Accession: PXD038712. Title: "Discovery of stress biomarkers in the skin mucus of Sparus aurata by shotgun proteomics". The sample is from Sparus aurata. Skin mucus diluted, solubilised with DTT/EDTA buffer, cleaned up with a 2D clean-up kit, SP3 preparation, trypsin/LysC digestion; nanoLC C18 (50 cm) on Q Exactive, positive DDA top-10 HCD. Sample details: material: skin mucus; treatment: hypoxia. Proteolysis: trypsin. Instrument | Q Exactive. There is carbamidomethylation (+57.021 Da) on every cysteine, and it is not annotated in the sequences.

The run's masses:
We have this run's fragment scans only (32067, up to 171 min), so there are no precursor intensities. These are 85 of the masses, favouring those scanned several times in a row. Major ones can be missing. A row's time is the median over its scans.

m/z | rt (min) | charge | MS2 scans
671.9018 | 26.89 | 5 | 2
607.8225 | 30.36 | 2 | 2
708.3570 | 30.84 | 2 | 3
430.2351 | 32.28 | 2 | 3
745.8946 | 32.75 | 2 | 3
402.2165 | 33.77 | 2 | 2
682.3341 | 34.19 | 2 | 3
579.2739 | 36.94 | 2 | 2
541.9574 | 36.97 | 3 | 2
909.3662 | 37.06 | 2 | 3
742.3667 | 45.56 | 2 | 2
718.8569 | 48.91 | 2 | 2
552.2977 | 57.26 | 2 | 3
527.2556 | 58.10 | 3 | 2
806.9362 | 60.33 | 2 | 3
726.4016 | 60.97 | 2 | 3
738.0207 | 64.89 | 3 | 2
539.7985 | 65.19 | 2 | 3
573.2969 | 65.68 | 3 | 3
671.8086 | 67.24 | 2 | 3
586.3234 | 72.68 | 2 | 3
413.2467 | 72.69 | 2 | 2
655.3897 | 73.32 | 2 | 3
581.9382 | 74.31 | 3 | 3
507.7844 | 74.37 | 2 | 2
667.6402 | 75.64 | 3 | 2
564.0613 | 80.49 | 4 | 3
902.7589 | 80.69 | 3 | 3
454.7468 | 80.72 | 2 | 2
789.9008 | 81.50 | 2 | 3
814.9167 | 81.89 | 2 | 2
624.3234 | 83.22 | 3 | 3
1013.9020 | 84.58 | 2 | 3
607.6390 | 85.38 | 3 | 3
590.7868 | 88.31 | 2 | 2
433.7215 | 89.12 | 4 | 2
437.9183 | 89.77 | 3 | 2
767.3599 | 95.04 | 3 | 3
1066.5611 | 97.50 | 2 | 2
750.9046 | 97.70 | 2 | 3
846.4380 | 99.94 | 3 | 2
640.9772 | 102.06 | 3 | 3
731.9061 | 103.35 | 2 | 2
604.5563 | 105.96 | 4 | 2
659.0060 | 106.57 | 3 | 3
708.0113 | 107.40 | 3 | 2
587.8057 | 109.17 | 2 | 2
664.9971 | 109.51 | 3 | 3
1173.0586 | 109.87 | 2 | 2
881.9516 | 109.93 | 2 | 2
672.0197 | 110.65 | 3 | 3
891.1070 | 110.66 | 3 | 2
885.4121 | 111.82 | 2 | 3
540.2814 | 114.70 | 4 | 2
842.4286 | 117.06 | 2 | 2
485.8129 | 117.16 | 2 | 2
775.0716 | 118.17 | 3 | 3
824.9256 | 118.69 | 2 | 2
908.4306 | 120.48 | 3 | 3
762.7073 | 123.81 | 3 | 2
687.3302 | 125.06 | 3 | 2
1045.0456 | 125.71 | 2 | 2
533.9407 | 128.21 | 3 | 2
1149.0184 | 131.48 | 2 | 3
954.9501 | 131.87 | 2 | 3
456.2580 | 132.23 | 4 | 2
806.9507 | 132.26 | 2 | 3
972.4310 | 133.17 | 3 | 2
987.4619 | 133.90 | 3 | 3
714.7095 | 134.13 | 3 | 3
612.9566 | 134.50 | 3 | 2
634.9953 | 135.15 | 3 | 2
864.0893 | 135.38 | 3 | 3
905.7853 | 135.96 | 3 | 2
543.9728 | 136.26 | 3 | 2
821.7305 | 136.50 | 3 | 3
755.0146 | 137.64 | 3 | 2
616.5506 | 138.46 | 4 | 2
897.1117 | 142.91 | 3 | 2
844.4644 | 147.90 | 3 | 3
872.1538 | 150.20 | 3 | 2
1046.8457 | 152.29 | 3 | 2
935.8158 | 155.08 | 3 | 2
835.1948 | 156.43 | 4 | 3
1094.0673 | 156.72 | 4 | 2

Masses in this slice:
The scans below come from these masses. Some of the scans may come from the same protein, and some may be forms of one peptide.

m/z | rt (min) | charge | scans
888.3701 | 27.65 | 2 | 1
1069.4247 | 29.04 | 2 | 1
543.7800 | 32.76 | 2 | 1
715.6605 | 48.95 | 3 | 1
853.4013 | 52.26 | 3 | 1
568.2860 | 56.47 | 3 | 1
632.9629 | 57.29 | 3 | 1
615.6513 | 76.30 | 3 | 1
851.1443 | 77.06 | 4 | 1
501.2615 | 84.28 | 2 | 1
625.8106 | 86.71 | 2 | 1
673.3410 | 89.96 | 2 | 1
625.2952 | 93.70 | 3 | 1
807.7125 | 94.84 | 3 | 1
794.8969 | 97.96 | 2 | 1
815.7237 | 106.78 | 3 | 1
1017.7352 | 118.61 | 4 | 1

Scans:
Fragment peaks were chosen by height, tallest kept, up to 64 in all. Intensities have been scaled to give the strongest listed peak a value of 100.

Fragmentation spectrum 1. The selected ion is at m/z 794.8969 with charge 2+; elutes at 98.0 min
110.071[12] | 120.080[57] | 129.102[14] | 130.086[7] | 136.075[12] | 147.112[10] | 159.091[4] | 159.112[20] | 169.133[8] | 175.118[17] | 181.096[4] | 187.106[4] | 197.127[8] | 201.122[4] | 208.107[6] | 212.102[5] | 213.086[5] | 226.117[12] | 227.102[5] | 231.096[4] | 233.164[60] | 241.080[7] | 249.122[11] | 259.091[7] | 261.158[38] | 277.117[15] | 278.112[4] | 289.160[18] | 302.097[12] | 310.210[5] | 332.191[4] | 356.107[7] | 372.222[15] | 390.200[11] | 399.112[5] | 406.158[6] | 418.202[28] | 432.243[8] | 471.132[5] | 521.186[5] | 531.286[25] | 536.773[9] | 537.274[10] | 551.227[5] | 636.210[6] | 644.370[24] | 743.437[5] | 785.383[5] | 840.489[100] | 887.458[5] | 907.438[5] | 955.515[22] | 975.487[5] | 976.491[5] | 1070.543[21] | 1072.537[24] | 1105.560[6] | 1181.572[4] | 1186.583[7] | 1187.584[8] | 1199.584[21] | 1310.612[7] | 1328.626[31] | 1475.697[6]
Putative IDs: {"IFEEDDPVLIENR": 0.99}
From: Uncharacterized protein (LOC115573999, A0A671WVG5)
Peak assignments: 120.080 is imm. F, 169.133 is PV-CO internal, 175.118 is y1, 197.127 is PV internal, 213.086 is DP internal, 231.096 is EE-CO internal, 233.164 is a2, 241.080 is EE-H2O internal, 249.122 is FE-CO internal, 259.091 is EE internal, 261.158 is b2, 277.117 is FE internal, 289.160 is y2, 310.210 is PVL internal, 372.222 is y6²⁺, 390.200 is b3, 406.158 is FEE internal, 418.202 is y3, 521.186 is FEED internal, 531.286 is y4, 644.370 is y5, 743.437 is y6, 840.489 is y7, 955.515 is y8, 1070.543 is y9, 1181.572 is y10-H2O, 1199.584 is y10, 1310.612 is y11-H2O, 1328.626 is y11, 1475.697 is y12

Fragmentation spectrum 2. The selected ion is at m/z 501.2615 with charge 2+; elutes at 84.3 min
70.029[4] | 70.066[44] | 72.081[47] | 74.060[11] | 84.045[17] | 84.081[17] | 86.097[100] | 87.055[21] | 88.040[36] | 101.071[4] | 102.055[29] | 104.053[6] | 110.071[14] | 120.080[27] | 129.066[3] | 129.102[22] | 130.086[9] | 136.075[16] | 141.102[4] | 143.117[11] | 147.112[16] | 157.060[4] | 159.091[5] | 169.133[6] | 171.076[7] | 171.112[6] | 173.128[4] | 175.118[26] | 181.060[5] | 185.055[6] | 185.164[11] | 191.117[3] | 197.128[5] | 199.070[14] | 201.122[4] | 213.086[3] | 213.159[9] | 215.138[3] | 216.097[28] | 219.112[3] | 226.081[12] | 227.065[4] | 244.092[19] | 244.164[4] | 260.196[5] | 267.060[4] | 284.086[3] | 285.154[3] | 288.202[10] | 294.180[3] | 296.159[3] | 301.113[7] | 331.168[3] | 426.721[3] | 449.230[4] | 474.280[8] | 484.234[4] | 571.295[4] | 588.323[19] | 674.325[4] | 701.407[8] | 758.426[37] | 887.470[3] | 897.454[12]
Putative IDs: {"NEGLNWLR": 0.99}
From: Charged multivesicular body protein 1A (CHMP1A, A0A671Y329)
Peak assignments: 84.045 is imm. E-H2O, 86.097 is imm. L/I, 87.055 is a1, 102.055 is imm. E, 159.091 is imm. W, 175.118 is y1, 216.097 is a2, 226.081 is b2-H2O, 227.065 is b2-NH3, 244.092 is b2, 284.086 is b3-NH3, 285.154 is GLN internal, 288.202 is y2, 301.113 is b3, 474.280 is y3, 571.295 is y4-NH3, 588.323 is y4, 701.407 is y5, 758.426 is y6, 887.470 is y7

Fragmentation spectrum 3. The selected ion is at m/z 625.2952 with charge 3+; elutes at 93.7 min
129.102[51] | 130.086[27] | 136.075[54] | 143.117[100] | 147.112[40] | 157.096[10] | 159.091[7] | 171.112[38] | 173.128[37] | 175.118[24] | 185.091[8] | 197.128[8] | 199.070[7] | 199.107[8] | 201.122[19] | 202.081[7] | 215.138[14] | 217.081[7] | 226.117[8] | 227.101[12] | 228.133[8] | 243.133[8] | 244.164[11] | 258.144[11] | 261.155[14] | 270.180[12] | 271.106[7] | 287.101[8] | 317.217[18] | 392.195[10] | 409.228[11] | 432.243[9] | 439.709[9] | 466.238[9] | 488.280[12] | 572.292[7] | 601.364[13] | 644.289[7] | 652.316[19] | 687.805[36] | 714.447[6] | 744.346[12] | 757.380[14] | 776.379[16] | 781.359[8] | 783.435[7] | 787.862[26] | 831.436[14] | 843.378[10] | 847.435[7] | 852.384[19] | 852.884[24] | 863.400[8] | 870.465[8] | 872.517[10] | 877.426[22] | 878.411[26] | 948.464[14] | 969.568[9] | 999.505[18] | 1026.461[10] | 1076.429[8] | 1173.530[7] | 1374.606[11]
Putative IDs: {"GLESISNFYCRDDGLK": 0.99}
From: Uncharacterized protein (LOC115573999, A0A671WVG5)
Peak assignments: 129.102 is y1-H2O, 130.086 is y1-NH3, 136.075 is imm. Y, 143.117 is a2, 147.112 is y1, 171.112 is b2, 173.128 is SI-CO internal, 199.070 is ES-H2O internal, 201.122 is SI internal, 202.081 is SN internal, 215.138 is LE-CO internal, 217.081 is ES internal, 243.133 is LE internal, 317.217 is y3, 432.243 is y4, 644.289 is y10²⁺, 687.805 is y11²⁺, 744.346 is y12²⁺, 787.862 is y13²⁺, 843.378 is y14-H2O²⁺, 852.384 is y14²⁺, 852.884 is y14²⁺ M+1, 863.400 is y7, 1026.461 is y8, 1173.530 is y9, 1374.606 is y11

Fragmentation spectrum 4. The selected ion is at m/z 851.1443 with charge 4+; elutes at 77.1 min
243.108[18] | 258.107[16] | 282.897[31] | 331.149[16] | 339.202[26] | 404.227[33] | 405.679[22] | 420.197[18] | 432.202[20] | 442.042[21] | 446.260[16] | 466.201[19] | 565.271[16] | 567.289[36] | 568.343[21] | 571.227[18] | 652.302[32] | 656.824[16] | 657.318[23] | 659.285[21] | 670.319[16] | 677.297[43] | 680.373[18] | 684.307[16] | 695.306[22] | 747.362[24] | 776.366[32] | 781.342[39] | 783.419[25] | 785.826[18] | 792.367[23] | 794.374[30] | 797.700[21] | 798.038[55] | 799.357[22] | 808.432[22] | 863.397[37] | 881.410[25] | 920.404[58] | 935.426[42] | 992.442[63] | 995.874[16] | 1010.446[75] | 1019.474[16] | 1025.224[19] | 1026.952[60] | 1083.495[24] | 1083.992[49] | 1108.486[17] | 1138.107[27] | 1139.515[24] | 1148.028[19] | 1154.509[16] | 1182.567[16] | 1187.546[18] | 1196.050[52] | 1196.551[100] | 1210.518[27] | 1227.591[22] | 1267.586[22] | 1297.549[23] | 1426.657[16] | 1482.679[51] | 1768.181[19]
Putative IDs: {"NPHASTSVSEPQISSCHVGGTSDEQQLYWAK as its M+1 isotope": 0.90}
From: Dual E2 ubiquitin-conjugating enzyme/E3 ubiquitin-protein ligase BIRC6 (BIRC6, A0A671VE82)
Peak assignments: 258.107 is EQ internal, 331.149 is b3-H2O, 339.202 is PQI internal, 404.227 is y3, 420.197 is b4, 432.202 is b9-H2O²⁺, 567.289 is y4, 677.297 is b7-H2O, 680.373 is y5, 695.306 is b7, 776.366 is b8-H2O, 794.374 is b8, 797.700 is y21³⁺, 798.038 is y21³⁺ M+1, 808.432 is y6, 863.397 is b9-H2O, 881.410 is b9, 992.442 is b10-H2O, 1010.446 is b10, 1026.952 is y18²⁺, 1083.495 is y19²⁺, 1083.992 is y19²⁺ M+1, 1187.546 is y21-NH3²⁺, 1196.050 is y21²⁺, 1196.551 is y21²⁺ M+1, 1267.586 is y10, 1482.679 is y13

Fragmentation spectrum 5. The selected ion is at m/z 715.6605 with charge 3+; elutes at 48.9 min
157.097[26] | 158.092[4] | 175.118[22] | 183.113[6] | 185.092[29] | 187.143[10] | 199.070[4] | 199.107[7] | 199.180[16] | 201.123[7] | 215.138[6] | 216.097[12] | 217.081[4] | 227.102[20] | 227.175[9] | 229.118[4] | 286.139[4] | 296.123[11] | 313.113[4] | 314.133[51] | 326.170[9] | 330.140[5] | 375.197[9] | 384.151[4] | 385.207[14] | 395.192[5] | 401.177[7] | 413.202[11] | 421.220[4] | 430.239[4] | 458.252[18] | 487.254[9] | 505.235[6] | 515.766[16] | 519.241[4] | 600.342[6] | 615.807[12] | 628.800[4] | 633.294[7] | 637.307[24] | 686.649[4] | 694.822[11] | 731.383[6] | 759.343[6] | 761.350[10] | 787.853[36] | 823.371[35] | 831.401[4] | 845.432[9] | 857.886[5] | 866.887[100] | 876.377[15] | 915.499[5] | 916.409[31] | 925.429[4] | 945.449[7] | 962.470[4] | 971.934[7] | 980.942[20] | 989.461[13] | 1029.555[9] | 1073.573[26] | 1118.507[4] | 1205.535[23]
Putative IDs: {"SPEVSAGEDQDDAARLEAER": 0.99}
From: Caldesmon 1b (A0A671WYI9)
Peak assignments: 157.097 is a2, 158.092 is y1-NH3, 175.118 is y1, 185.092 is b2, 199.107 is PE-CO internal, 201.123 is EV-CO internal, 216.097 is SAG internal, 227.102 is PE internal, 229.118 is EV internal, 286.139 is a3, 296.123 is b3-H2O, 314.133 is b3, 326.170 is PEV internal, 375.197 is y3, 385.207 is a4, 395.192 is b4-H2O, 413.202 is b4, 458.252 is y8²⁺, 515.766 is y9²⁺, 628.800 is y11-NH3²⁺, 637.307 is y11²⁺, 686.649 is y19³⁺, 694.822 is y12²⁺, 759.343 is y13²⁺, 787.853 is y14²⁺, 823.371 is y15²⁺, 857.886 is y16-H2O²⁺, 866.887 is y16²⁺, 915.499 is y8, 971.934 is y18-H2O²⁺, 980.942 is y18²⁺
Another precursor seems to contribute: LLSELDQQSNER (2+, m/z 716.36): 227.175 is b2, 505.235 is y4, 633.294 is y5, 761.350 is y6, 876.377 is y7, 989.461 is y8, 1118.507 is y9, 1205.535 is y10

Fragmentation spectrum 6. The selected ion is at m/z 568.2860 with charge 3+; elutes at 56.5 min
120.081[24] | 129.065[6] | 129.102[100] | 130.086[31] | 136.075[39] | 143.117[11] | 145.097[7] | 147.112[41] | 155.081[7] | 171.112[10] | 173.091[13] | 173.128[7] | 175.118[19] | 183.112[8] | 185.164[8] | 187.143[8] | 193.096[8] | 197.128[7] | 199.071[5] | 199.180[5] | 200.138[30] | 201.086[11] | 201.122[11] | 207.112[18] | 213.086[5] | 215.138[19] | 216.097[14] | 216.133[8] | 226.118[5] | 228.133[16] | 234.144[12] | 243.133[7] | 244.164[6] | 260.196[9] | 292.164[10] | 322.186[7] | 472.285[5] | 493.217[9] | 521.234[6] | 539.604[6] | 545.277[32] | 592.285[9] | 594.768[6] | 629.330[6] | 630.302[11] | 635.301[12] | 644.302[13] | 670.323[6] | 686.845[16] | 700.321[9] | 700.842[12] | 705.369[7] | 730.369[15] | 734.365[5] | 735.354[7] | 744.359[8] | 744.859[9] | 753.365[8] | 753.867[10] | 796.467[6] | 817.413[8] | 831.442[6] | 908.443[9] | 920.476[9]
Putative IDs: {"QRQQEAEAELEELK as its M+2 isotope": 0.75, "something unlisted": 0.25}
From: Caldesmon 1b (A0A671WYI9), if the peptide is right
Peak assignments: 129.102 is y1-H2O, 130.086 is y1-NH3, 147.112 is y1, 260.196 is y2, 592.285 is b10²⁺, 670.323 is b5, 831.442 is y7

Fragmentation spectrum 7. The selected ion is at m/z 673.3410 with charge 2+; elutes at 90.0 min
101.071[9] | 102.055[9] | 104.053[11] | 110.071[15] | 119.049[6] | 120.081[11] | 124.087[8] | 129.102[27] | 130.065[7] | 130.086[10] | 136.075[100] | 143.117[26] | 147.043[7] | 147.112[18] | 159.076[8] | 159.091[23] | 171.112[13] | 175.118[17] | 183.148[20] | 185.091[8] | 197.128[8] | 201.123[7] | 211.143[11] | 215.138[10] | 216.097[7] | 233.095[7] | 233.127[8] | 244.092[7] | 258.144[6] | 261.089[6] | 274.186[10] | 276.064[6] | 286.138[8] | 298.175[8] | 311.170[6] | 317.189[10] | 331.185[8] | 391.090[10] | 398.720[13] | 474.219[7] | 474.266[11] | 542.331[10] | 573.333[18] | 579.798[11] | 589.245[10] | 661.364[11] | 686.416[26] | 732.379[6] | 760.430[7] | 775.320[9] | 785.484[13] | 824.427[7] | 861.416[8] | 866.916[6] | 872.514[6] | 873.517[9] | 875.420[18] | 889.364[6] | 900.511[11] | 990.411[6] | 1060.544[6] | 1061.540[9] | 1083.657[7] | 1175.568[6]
Putative IDs: {"GLDCDVIVAEVR": 0.99}
From: mRNA m(6)A methyltransferase (METTL3, A0A671UJ45)
Peak assignments: 102.055 is imm. E, 143.117 is a2, 171.112 is b2, 175.118 is y1, 258.144 is a3, 274.186 is y2, 286.138 is b3, 391.090 is DCD internal, 474.266 is y4, 573.333 is y5, 686.416 is y6, 785.484 is y7, 900.511 is y8, 1060.544 is y9, 1175.568 is y10

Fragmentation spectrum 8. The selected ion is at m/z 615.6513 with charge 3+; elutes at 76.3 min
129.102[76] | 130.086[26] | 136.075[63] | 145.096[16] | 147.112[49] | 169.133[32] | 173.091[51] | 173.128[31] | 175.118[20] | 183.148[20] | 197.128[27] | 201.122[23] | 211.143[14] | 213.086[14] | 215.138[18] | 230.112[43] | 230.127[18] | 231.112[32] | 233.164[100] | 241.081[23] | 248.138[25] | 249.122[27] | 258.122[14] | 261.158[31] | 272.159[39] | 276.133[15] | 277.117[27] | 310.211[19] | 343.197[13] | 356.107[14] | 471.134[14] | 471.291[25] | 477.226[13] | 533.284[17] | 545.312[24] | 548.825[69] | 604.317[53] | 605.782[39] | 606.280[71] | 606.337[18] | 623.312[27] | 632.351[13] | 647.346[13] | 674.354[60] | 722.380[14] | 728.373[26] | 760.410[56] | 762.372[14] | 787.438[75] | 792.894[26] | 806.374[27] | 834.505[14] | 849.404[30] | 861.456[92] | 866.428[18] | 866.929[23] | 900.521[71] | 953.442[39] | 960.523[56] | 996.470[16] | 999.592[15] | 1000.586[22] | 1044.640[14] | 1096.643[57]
Against scan 1, this peptide measures about 256.15 Da heavier. Shared peaks include that scan's b2. Shifted by that mass: scan 1's y2 to 545.312 (y4 here), y3 to 674.354 (y5 here), y4 to 787.438 (y6 here), y5 to 900.521 (y7 here), y6 to 999.592 (y8 here).
Putative IDs: {"IFEEDDPVLIENRQK": 0.99}
From: Uncharacterized protein (LOC115573999, A0A671WVG5)
Peak assignments: 129.102 is y1-H2O, 130.086 is y1-NH3, 147.112 is y1, 233.164 is a2, 261.158 is b2, 310.211 is PVL internal, 545.312 is y4, 548.825 is y9²⁺, 606.337 is y10²⁺, 674.354 is y5, 728.373 is y12²⁺, 787.438 is y6, 792.894 is y13²⁺, 866.428 is y14²⁺, 866.929 is y14²⁺ M+1, 900.521 is y7, 999.592 is y8, 1096.643 is y9

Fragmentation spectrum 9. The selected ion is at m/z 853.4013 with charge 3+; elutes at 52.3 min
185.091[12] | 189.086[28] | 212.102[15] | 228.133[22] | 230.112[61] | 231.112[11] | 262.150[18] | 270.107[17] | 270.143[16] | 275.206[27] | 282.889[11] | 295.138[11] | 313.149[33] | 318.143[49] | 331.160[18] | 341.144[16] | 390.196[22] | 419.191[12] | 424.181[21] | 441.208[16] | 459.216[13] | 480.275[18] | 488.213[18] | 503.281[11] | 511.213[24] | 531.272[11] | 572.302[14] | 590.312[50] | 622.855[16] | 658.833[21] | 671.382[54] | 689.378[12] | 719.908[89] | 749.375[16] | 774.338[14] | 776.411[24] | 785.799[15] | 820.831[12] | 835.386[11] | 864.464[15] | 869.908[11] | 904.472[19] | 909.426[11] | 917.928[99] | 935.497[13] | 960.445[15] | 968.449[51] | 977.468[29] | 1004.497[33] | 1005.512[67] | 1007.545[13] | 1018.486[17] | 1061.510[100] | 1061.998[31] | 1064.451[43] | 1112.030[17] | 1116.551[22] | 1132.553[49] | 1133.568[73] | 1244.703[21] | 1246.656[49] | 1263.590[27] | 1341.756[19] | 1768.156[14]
Putative IDs: {"TSFTSVTPASSTQMAGPSASGSGADKK": 0.90}
From: mRNA m(6)A methyltransferase (METTL3, A0A671UJ45)
Peak assignments: 189.086 is b2, 270.143 is TPA internal, 275.206 is y2, 313.149 is AGPS internal, 318.143 is b3-H2O, 419.191 is b4-H2O, 749.375 is y8, 917.928 is y20²⁺, 968.449 is y21²⁺, 1004.497 is y11, 1061.510 is y12, 1112.030 is y24²⁺, 1132.553 is y13, 1263.590 is y14

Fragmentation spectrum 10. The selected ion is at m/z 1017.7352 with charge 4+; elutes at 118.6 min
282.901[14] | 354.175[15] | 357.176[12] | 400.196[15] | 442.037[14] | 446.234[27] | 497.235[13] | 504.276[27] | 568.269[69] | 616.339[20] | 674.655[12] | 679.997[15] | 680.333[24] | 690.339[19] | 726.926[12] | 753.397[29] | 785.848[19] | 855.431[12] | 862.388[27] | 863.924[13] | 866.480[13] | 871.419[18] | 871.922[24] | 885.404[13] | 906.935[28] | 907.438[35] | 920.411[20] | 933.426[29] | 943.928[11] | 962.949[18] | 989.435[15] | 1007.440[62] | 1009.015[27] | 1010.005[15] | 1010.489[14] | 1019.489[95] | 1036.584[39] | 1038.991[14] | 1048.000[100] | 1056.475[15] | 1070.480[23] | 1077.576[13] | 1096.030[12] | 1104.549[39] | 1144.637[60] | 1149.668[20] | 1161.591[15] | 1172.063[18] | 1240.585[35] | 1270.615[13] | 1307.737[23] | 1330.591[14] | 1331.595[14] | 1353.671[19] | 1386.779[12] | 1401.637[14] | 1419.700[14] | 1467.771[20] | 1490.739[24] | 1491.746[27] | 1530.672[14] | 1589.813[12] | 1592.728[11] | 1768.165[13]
Putative IDs: {"YVHYEIDSPPEAEGCLLGPQAGTTELGLHAGDADSNVGK": 0.90}
From: mRNA m(6)A methyltransferase (METTL3, A0A671UJ45)
Peak assignments: 354.175 is GPQA internal, 400.196 is b3, 504.276 is y5, 679.997 is y21³⁺, 680.333 is y21³⁺ M+1, 690.339 is y7, 862.388 is y9, 871.419 is y18²⁺, 871.922 is y18²⁺ M+1, 906.935 is y19²⁺, 907.438 is y19²⁺ M+1, 920.411 is b7, 933.426 is y10, 989.435 is b8-H2O, 1007.440 is b8, 1010.489 is y21-H2O²⁺, 1019.489 is y21²⁺, 1038.991 is y22-H2O²⁺, 1048.000 is y22²⁺, 1070.480 is y11, 1096.030 is y23-NH3²⁺, 1104.549 is y23²⁺, 1240.585 is y13, 1330.591 is b11, 1331.595 is b11 M+1, 1353.671 is y14, 1401.637 is b12, 1530.672 is b13

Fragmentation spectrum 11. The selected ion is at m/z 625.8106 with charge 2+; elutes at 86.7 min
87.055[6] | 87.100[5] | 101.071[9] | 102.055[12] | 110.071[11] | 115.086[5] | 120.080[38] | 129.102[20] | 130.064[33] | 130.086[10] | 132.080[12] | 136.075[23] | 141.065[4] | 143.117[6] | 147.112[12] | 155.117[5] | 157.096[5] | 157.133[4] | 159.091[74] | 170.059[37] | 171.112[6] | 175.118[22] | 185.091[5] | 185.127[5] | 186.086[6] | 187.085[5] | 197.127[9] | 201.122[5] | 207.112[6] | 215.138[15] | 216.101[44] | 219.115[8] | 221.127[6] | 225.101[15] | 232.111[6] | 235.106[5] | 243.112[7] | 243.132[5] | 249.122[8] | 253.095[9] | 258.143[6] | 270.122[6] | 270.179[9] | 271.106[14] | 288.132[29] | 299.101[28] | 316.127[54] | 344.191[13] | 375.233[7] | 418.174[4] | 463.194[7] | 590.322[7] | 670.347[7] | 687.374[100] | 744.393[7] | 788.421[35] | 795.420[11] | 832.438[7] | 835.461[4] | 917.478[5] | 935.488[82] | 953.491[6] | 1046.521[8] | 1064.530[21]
Putative IDs: {"WEFTPSQSLR": 0.99}
From: H(+)-transporting two-sector ATPase (ATP6V1A, A0A671TRX5)
Peak assignments: 101.071 is imm. Q, 102.055 is imm. E, 120.080 is imm. F, 157.096 is PS-CO internal, 159.091 is imm. W, 175.118 is y1, 185.091 is PS internal, 201.122 is SL internal, 221.127 is FT-CO internal, 249.122 is FT internal, 288.132 is a2, 316.127 is b2, 344.191 is y6²⁺, 375.233 is y3, 463.194 is b3, 590.322 is y5, 670.347 is y6-NH3, 687.374 is y6, 788.421 is y7, 917.478 is y8-H2O, 935.488 is y8, 1046.521 is y9-H2O, 1064.530 is y9

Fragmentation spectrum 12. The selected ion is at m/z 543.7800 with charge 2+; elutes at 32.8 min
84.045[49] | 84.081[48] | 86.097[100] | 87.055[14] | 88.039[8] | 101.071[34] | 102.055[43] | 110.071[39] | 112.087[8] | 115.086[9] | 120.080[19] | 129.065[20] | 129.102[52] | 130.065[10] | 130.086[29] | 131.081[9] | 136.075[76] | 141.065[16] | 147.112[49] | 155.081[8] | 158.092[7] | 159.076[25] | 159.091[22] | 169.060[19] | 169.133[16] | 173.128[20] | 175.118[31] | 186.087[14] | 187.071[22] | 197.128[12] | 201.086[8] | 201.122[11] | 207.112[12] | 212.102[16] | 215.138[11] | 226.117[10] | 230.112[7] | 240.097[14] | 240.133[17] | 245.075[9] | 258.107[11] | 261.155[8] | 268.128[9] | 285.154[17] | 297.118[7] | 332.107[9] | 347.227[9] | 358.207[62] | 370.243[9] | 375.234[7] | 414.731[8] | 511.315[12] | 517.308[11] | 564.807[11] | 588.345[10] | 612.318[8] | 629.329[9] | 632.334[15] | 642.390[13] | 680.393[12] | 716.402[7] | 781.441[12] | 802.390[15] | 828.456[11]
Putative IDs: {"TGM[Oxidation]TGIYTVK": 0.99}
From: Uncharacterized protein (LOC115573999, A0A671WVG5)
Peak assignments: 84.081 is imm. K-NH3, 86.097 is imm. L/I, 129.102 is y1-H2O, 130.086 is y1-NH3, 131.081 is a2, 136.075 is imm. Y, 141.065 is b2-H2O, 147.112 is y1, 159.076 is b2, 347.227 is y3, 680.393 is y6, 781.441 is y7

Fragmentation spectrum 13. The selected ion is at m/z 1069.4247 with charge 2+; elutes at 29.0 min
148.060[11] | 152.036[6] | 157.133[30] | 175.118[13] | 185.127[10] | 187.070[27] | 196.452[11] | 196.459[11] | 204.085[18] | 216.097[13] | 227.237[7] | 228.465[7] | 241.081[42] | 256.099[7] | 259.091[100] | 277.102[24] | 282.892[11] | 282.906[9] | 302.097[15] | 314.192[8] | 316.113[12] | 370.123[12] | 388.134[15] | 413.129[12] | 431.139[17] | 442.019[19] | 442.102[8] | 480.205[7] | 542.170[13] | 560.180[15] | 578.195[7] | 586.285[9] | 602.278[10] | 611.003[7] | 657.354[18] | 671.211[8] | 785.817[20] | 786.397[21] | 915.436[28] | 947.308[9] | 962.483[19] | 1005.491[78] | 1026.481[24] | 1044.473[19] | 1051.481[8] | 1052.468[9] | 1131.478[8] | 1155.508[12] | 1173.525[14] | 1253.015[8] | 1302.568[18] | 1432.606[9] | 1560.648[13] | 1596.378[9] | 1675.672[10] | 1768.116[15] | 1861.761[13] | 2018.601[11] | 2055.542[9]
Putative IDs: no reliable match

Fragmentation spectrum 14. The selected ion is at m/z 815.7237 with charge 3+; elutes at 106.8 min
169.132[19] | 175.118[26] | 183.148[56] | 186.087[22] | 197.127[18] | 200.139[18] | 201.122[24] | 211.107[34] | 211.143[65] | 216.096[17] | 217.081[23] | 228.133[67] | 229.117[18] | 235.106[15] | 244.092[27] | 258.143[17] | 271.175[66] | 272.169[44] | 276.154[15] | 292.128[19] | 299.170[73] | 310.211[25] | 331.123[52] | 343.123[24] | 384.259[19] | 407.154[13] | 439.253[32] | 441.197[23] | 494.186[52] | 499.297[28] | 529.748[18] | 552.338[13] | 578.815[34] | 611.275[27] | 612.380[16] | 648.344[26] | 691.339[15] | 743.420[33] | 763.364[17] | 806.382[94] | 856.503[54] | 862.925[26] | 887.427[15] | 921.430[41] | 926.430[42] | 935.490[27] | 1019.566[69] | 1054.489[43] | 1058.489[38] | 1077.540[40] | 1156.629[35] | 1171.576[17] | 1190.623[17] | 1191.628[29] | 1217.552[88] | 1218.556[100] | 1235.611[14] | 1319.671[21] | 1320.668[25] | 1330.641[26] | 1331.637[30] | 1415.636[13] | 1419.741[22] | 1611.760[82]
Putative IDs: {"VQSDQYIPVEDIHGEMSQLEK": 0.90}
From: MICAL-like 1a (micall1a, A0A671XRK6)
Peak assignments: 200.139 is a2, 211.107 is b2-NH3, 228.133 is b2, 258.143 is y2-H2O, 276.154 is y2, 310.211 is IPV internal, 331.123 is QSD internal, 407.154 is DQY internal, 439.253 is IPVE internal, 441.197 is PVED internal, 494.186 is SDQY internal, 529.748 is y9²⁺, 691.339 is PVEDIH internal, 806.382 is y14²⁺, 862.925 is y15²⁺, 921.430 is y8, 1058.489 is y9, 1171.576 is y10, 1415.636 is y12, 1611.760 is y14

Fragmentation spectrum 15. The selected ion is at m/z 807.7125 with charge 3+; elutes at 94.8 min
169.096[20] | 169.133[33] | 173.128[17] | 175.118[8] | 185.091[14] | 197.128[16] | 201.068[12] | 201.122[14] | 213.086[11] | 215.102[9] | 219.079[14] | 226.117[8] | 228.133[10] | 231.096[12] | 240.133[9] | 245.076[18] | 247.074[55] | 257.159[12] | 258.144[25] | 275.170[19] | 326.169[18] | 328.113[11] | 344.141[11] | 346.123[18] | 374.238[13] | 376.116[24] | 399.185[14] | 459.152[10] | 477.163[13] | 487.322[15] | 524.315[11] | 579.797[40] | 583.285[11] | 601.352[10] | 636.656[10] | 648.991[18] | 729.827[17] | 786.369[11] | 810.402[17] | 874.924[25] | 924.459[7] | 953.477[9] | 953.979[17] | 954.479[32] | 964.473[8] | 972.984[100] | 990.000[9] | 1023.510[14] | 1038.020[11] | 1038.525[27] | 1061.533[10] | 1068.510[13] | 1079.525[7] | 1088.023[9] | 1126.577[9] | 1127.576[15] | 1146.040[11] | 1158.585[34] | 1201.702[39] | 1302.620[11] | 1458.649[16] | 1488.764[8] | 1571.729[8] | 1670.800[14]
Putative IDs: {"MDETPVEMTEVTDRANDIVQK": 0.99}
From: Exosome complex component RRP45 (EXOSC9, A0A671YY20)
Peak assignments: 219.079 is a2, 247.074 is b2, 257.159 is y2-H2O, 258.144 is y2-NH3, 275.170 is y2, 326.169 is PVE internal, 328.113 is DET-H2O internal, 346.123 is DET internal, 374.238 is y3, 376.116 is b3, 459.152 is b4-H2O, 477.163 is b4, 487.322 is y4, 810.402 is y14²⁺, 874.924 is y15²⁺, 924.459 is y16²⁺, 964.473 is y17-NH3²⁺, 972.984 is y17²⁺, 1023.510 is y18²⁺, 1079.525 is y19-NH3²⁺, 1088.023 is y19²⁺, 1488.764 is y13

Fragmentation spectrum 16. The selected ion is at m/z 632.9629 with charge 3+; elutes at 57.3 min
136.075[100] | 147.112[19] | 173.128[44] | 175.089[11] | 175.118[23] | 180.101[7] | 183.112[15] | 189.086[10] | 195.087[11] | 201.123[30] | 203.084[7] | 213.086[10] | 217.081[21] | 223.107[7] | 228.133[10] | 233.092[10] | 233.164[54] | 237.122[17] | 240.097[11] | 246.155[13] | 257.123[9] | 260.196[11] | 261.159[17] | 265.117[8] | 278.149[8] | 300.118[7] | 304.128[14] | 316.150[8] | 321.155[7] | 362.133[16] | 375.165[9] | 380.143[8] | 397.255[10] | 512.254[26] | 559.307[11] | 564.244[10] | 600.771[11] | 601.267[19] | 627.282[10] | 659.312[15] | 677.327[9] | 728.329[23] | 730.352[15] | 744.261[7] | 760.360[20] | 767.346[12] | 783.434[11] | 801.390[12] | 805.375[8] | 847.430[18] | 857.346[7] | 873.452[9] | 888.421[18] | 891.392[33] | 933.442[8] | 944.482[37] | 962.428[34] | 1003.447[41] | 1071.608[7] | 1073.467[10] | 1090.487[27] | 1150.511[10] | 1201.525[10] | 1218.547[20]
Putative IDs: {"VTYSEVQQAYTDHEAR": 0.99}
From: Si:dkey-29p10.4 (si:dkey-29p10.4, A0A671X430)
Peak assignments: 136.075 is imm. Y, 173.128 is a2, 175.118 is y1, 183.112 is b2-H2O, 189.086 is SE-CO internal, 201.123 is b2, 217.081 is SE internal, 228.133 is VQ internal, 237.122 is TY-CO internal, 246.155 is y2, 257.123 is QQ internal, 265.117 is TY internal, 316.150 is SEV internal, 362.133 is YSE-H2O internal, 380.143 is YSE internal, 512.254 is y4, 600.771 is y10-H2O²⁺, 601.267 is y10-NH3²⁺, 627.282 is y5, 659.312 is y11²⁺, 728.329 is y6, 767.346 is y13²⁺, 891.392 is y7, 962.428 is y8, 1073.467 is y9-NH3, 1090.487 is y9, 1201.525 is y10-NH3, 1218.547 is y10

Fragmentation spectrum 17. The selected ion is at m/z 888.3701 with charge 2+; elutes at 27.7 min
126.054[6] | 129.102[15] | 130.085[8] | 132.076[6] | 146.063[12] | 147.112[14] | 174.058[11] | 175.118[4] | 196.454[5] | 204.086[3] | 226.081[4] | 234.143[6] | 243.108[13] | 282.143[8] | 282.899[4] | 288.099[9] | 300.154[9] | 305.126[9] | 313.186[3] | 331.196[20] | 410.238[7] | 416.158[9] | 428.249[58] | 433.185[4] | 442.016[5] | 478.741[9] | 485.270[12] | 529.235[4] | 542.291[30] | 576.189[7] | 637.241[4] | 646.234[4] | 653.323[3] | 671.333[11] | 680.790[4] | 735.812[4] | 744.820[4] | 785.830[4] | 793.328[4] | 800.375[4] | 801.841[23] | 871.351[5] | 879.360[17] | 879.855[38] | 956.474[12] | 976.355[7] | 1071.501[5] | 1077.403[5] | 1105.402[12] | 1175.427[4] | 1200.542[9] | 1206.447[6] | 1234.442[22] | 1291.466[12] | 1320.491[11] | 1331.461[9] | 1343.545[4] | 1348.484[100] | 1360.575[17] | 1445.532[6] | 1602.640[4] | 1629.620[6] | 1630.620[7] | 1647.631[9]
Putative IDs: {"[Acetyl]-MNQCEDREEGGPPSK": 0.99}
From: B30.2/SPRY domain-containing protein (LOC115577963, A0A671WV91)
Peak assignments: 129.102 is y1-H2O, 130.085 is y1-NH3, 146.063 is a1, 147.112 is y1, 174.058 is b1, 234.143 is y2, 243.108 is NQ internal, 282.143 is PPS internal, 288.099 is b2, 313.186 is y3-H2O, 331.196 is y3, 410.238 is y4-H2O, 416.158 is b3, 428.249 is y4, 478.741 is y9²⁺, 485.270 is y5, 542.291 is y6, 576.189 is b4, 646.234 is b10²⁺, 653.323 is y7-H2O, 671.333 is y7, 680.790 is y12²⁺, 735.812 is y13-H2O²⁺, 744.820 is y13²⁺, 793.328 is y14-NH3²⁺, 800.375 is y8, 801.841 is y14²⁺, 879.360 is precursor-H2O²⁺, 879.855 is precursor-NH3²⁺, 956.474 is y9, 976.355 is b7, 1071.501 is y10, 1077.403 is a8, 1105.402 is b8, 1200.542 is y11, 1206.447 is a9, 1234.442 is b9, 1291.466 is b10, 1320.491 is a11, 1331.461 is b11-NH3, 1343.545 is y12-NH3, 1348.484 is b11, 1360.575 is y12, 1445.532 is b12, 1629.620 is b14, 1630.620 is b14 M+1

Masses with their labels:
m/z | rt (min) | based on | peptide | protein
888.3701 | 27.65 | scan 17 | [Acetyl]-MNQCEDREEGGPPSK | B30.2/SPRY domain-containing protein (A0A671WV91)
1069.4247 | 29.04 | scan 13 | not assigned | -
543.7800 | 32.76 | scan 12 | TGM[Oxidation]TGIYTVK | Uncharacterized protein (A0A671WVG5)
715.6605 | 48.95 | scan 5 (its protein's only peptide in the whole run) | SPEVSAGEDQDDAARLEAER | Caldesmon 1b (A0A671WYI9) (rests on one peptide)
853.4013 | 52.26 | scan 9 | TSFTSVTPASSTQMAGPSASGSGADKK | METTL3
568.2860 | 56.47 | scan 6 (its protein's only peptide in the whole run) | QRQQEAEAELEELK as its M+2 isotope (uncertain) | Caldesmon 1b (A0A671WYI9), if the peptide is right (rests on one peptide)
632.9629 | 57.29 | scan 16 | VTYSEVQQAYTDHEAR | si:dkey-29p10.4
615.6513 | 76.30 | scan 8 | IFEEDDPVLIENRQK | Uncharacterized protein (A0A671WVG5)
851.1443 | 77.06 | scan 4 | NPHASTSVSEPQISSCHVGGTSDEQQLYWAK as its M+1 isotope | BIRC6
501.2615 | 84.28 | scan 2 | NEGLNWLR | CHMP1A
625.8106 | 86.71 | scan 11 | WEFTPSQSLR | ATP6V1A
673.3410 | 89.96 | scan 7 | GLDCDVIVAEVR | METTL3
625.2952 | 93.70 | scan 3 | GLESISNFYCRDDGLK | Uncharacterized protein (A0A671WVG5)
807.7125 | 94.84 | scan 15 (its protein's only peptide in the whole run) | MDETPVEMTEVTDRANDIVQK | EXOSC9 (rests on one peptide)
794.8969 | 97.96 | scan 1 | IFEEDDPVLIENR | Uncharacterized protein (A0A671WVG5)
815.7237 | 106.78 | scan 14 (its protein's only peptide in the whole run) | VQSDQYIPVEDIHGEMSQLEK | micall1a (rests on one peptide)
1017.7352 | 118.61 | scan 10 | YVHYEIDSPPEAEGCLLGPQAGTTELGLHAGDADSNVGK | METTL3

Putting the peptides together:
- Scans 1, 3, 8 and 12: 4 peptides of Uncharacterized protein (LOC115573999, A0A671WVG5). These scans cover residues 103-112, 177-191 and 484-499 of its 695 residues.
- Scans 7, 9 and 10: 3 peptides of mRNA m(6)A methyltransferase (METTL3, A0A671UJ45). These scans cover residues 189-215, 333-371 and 501-512 of its 585 residues.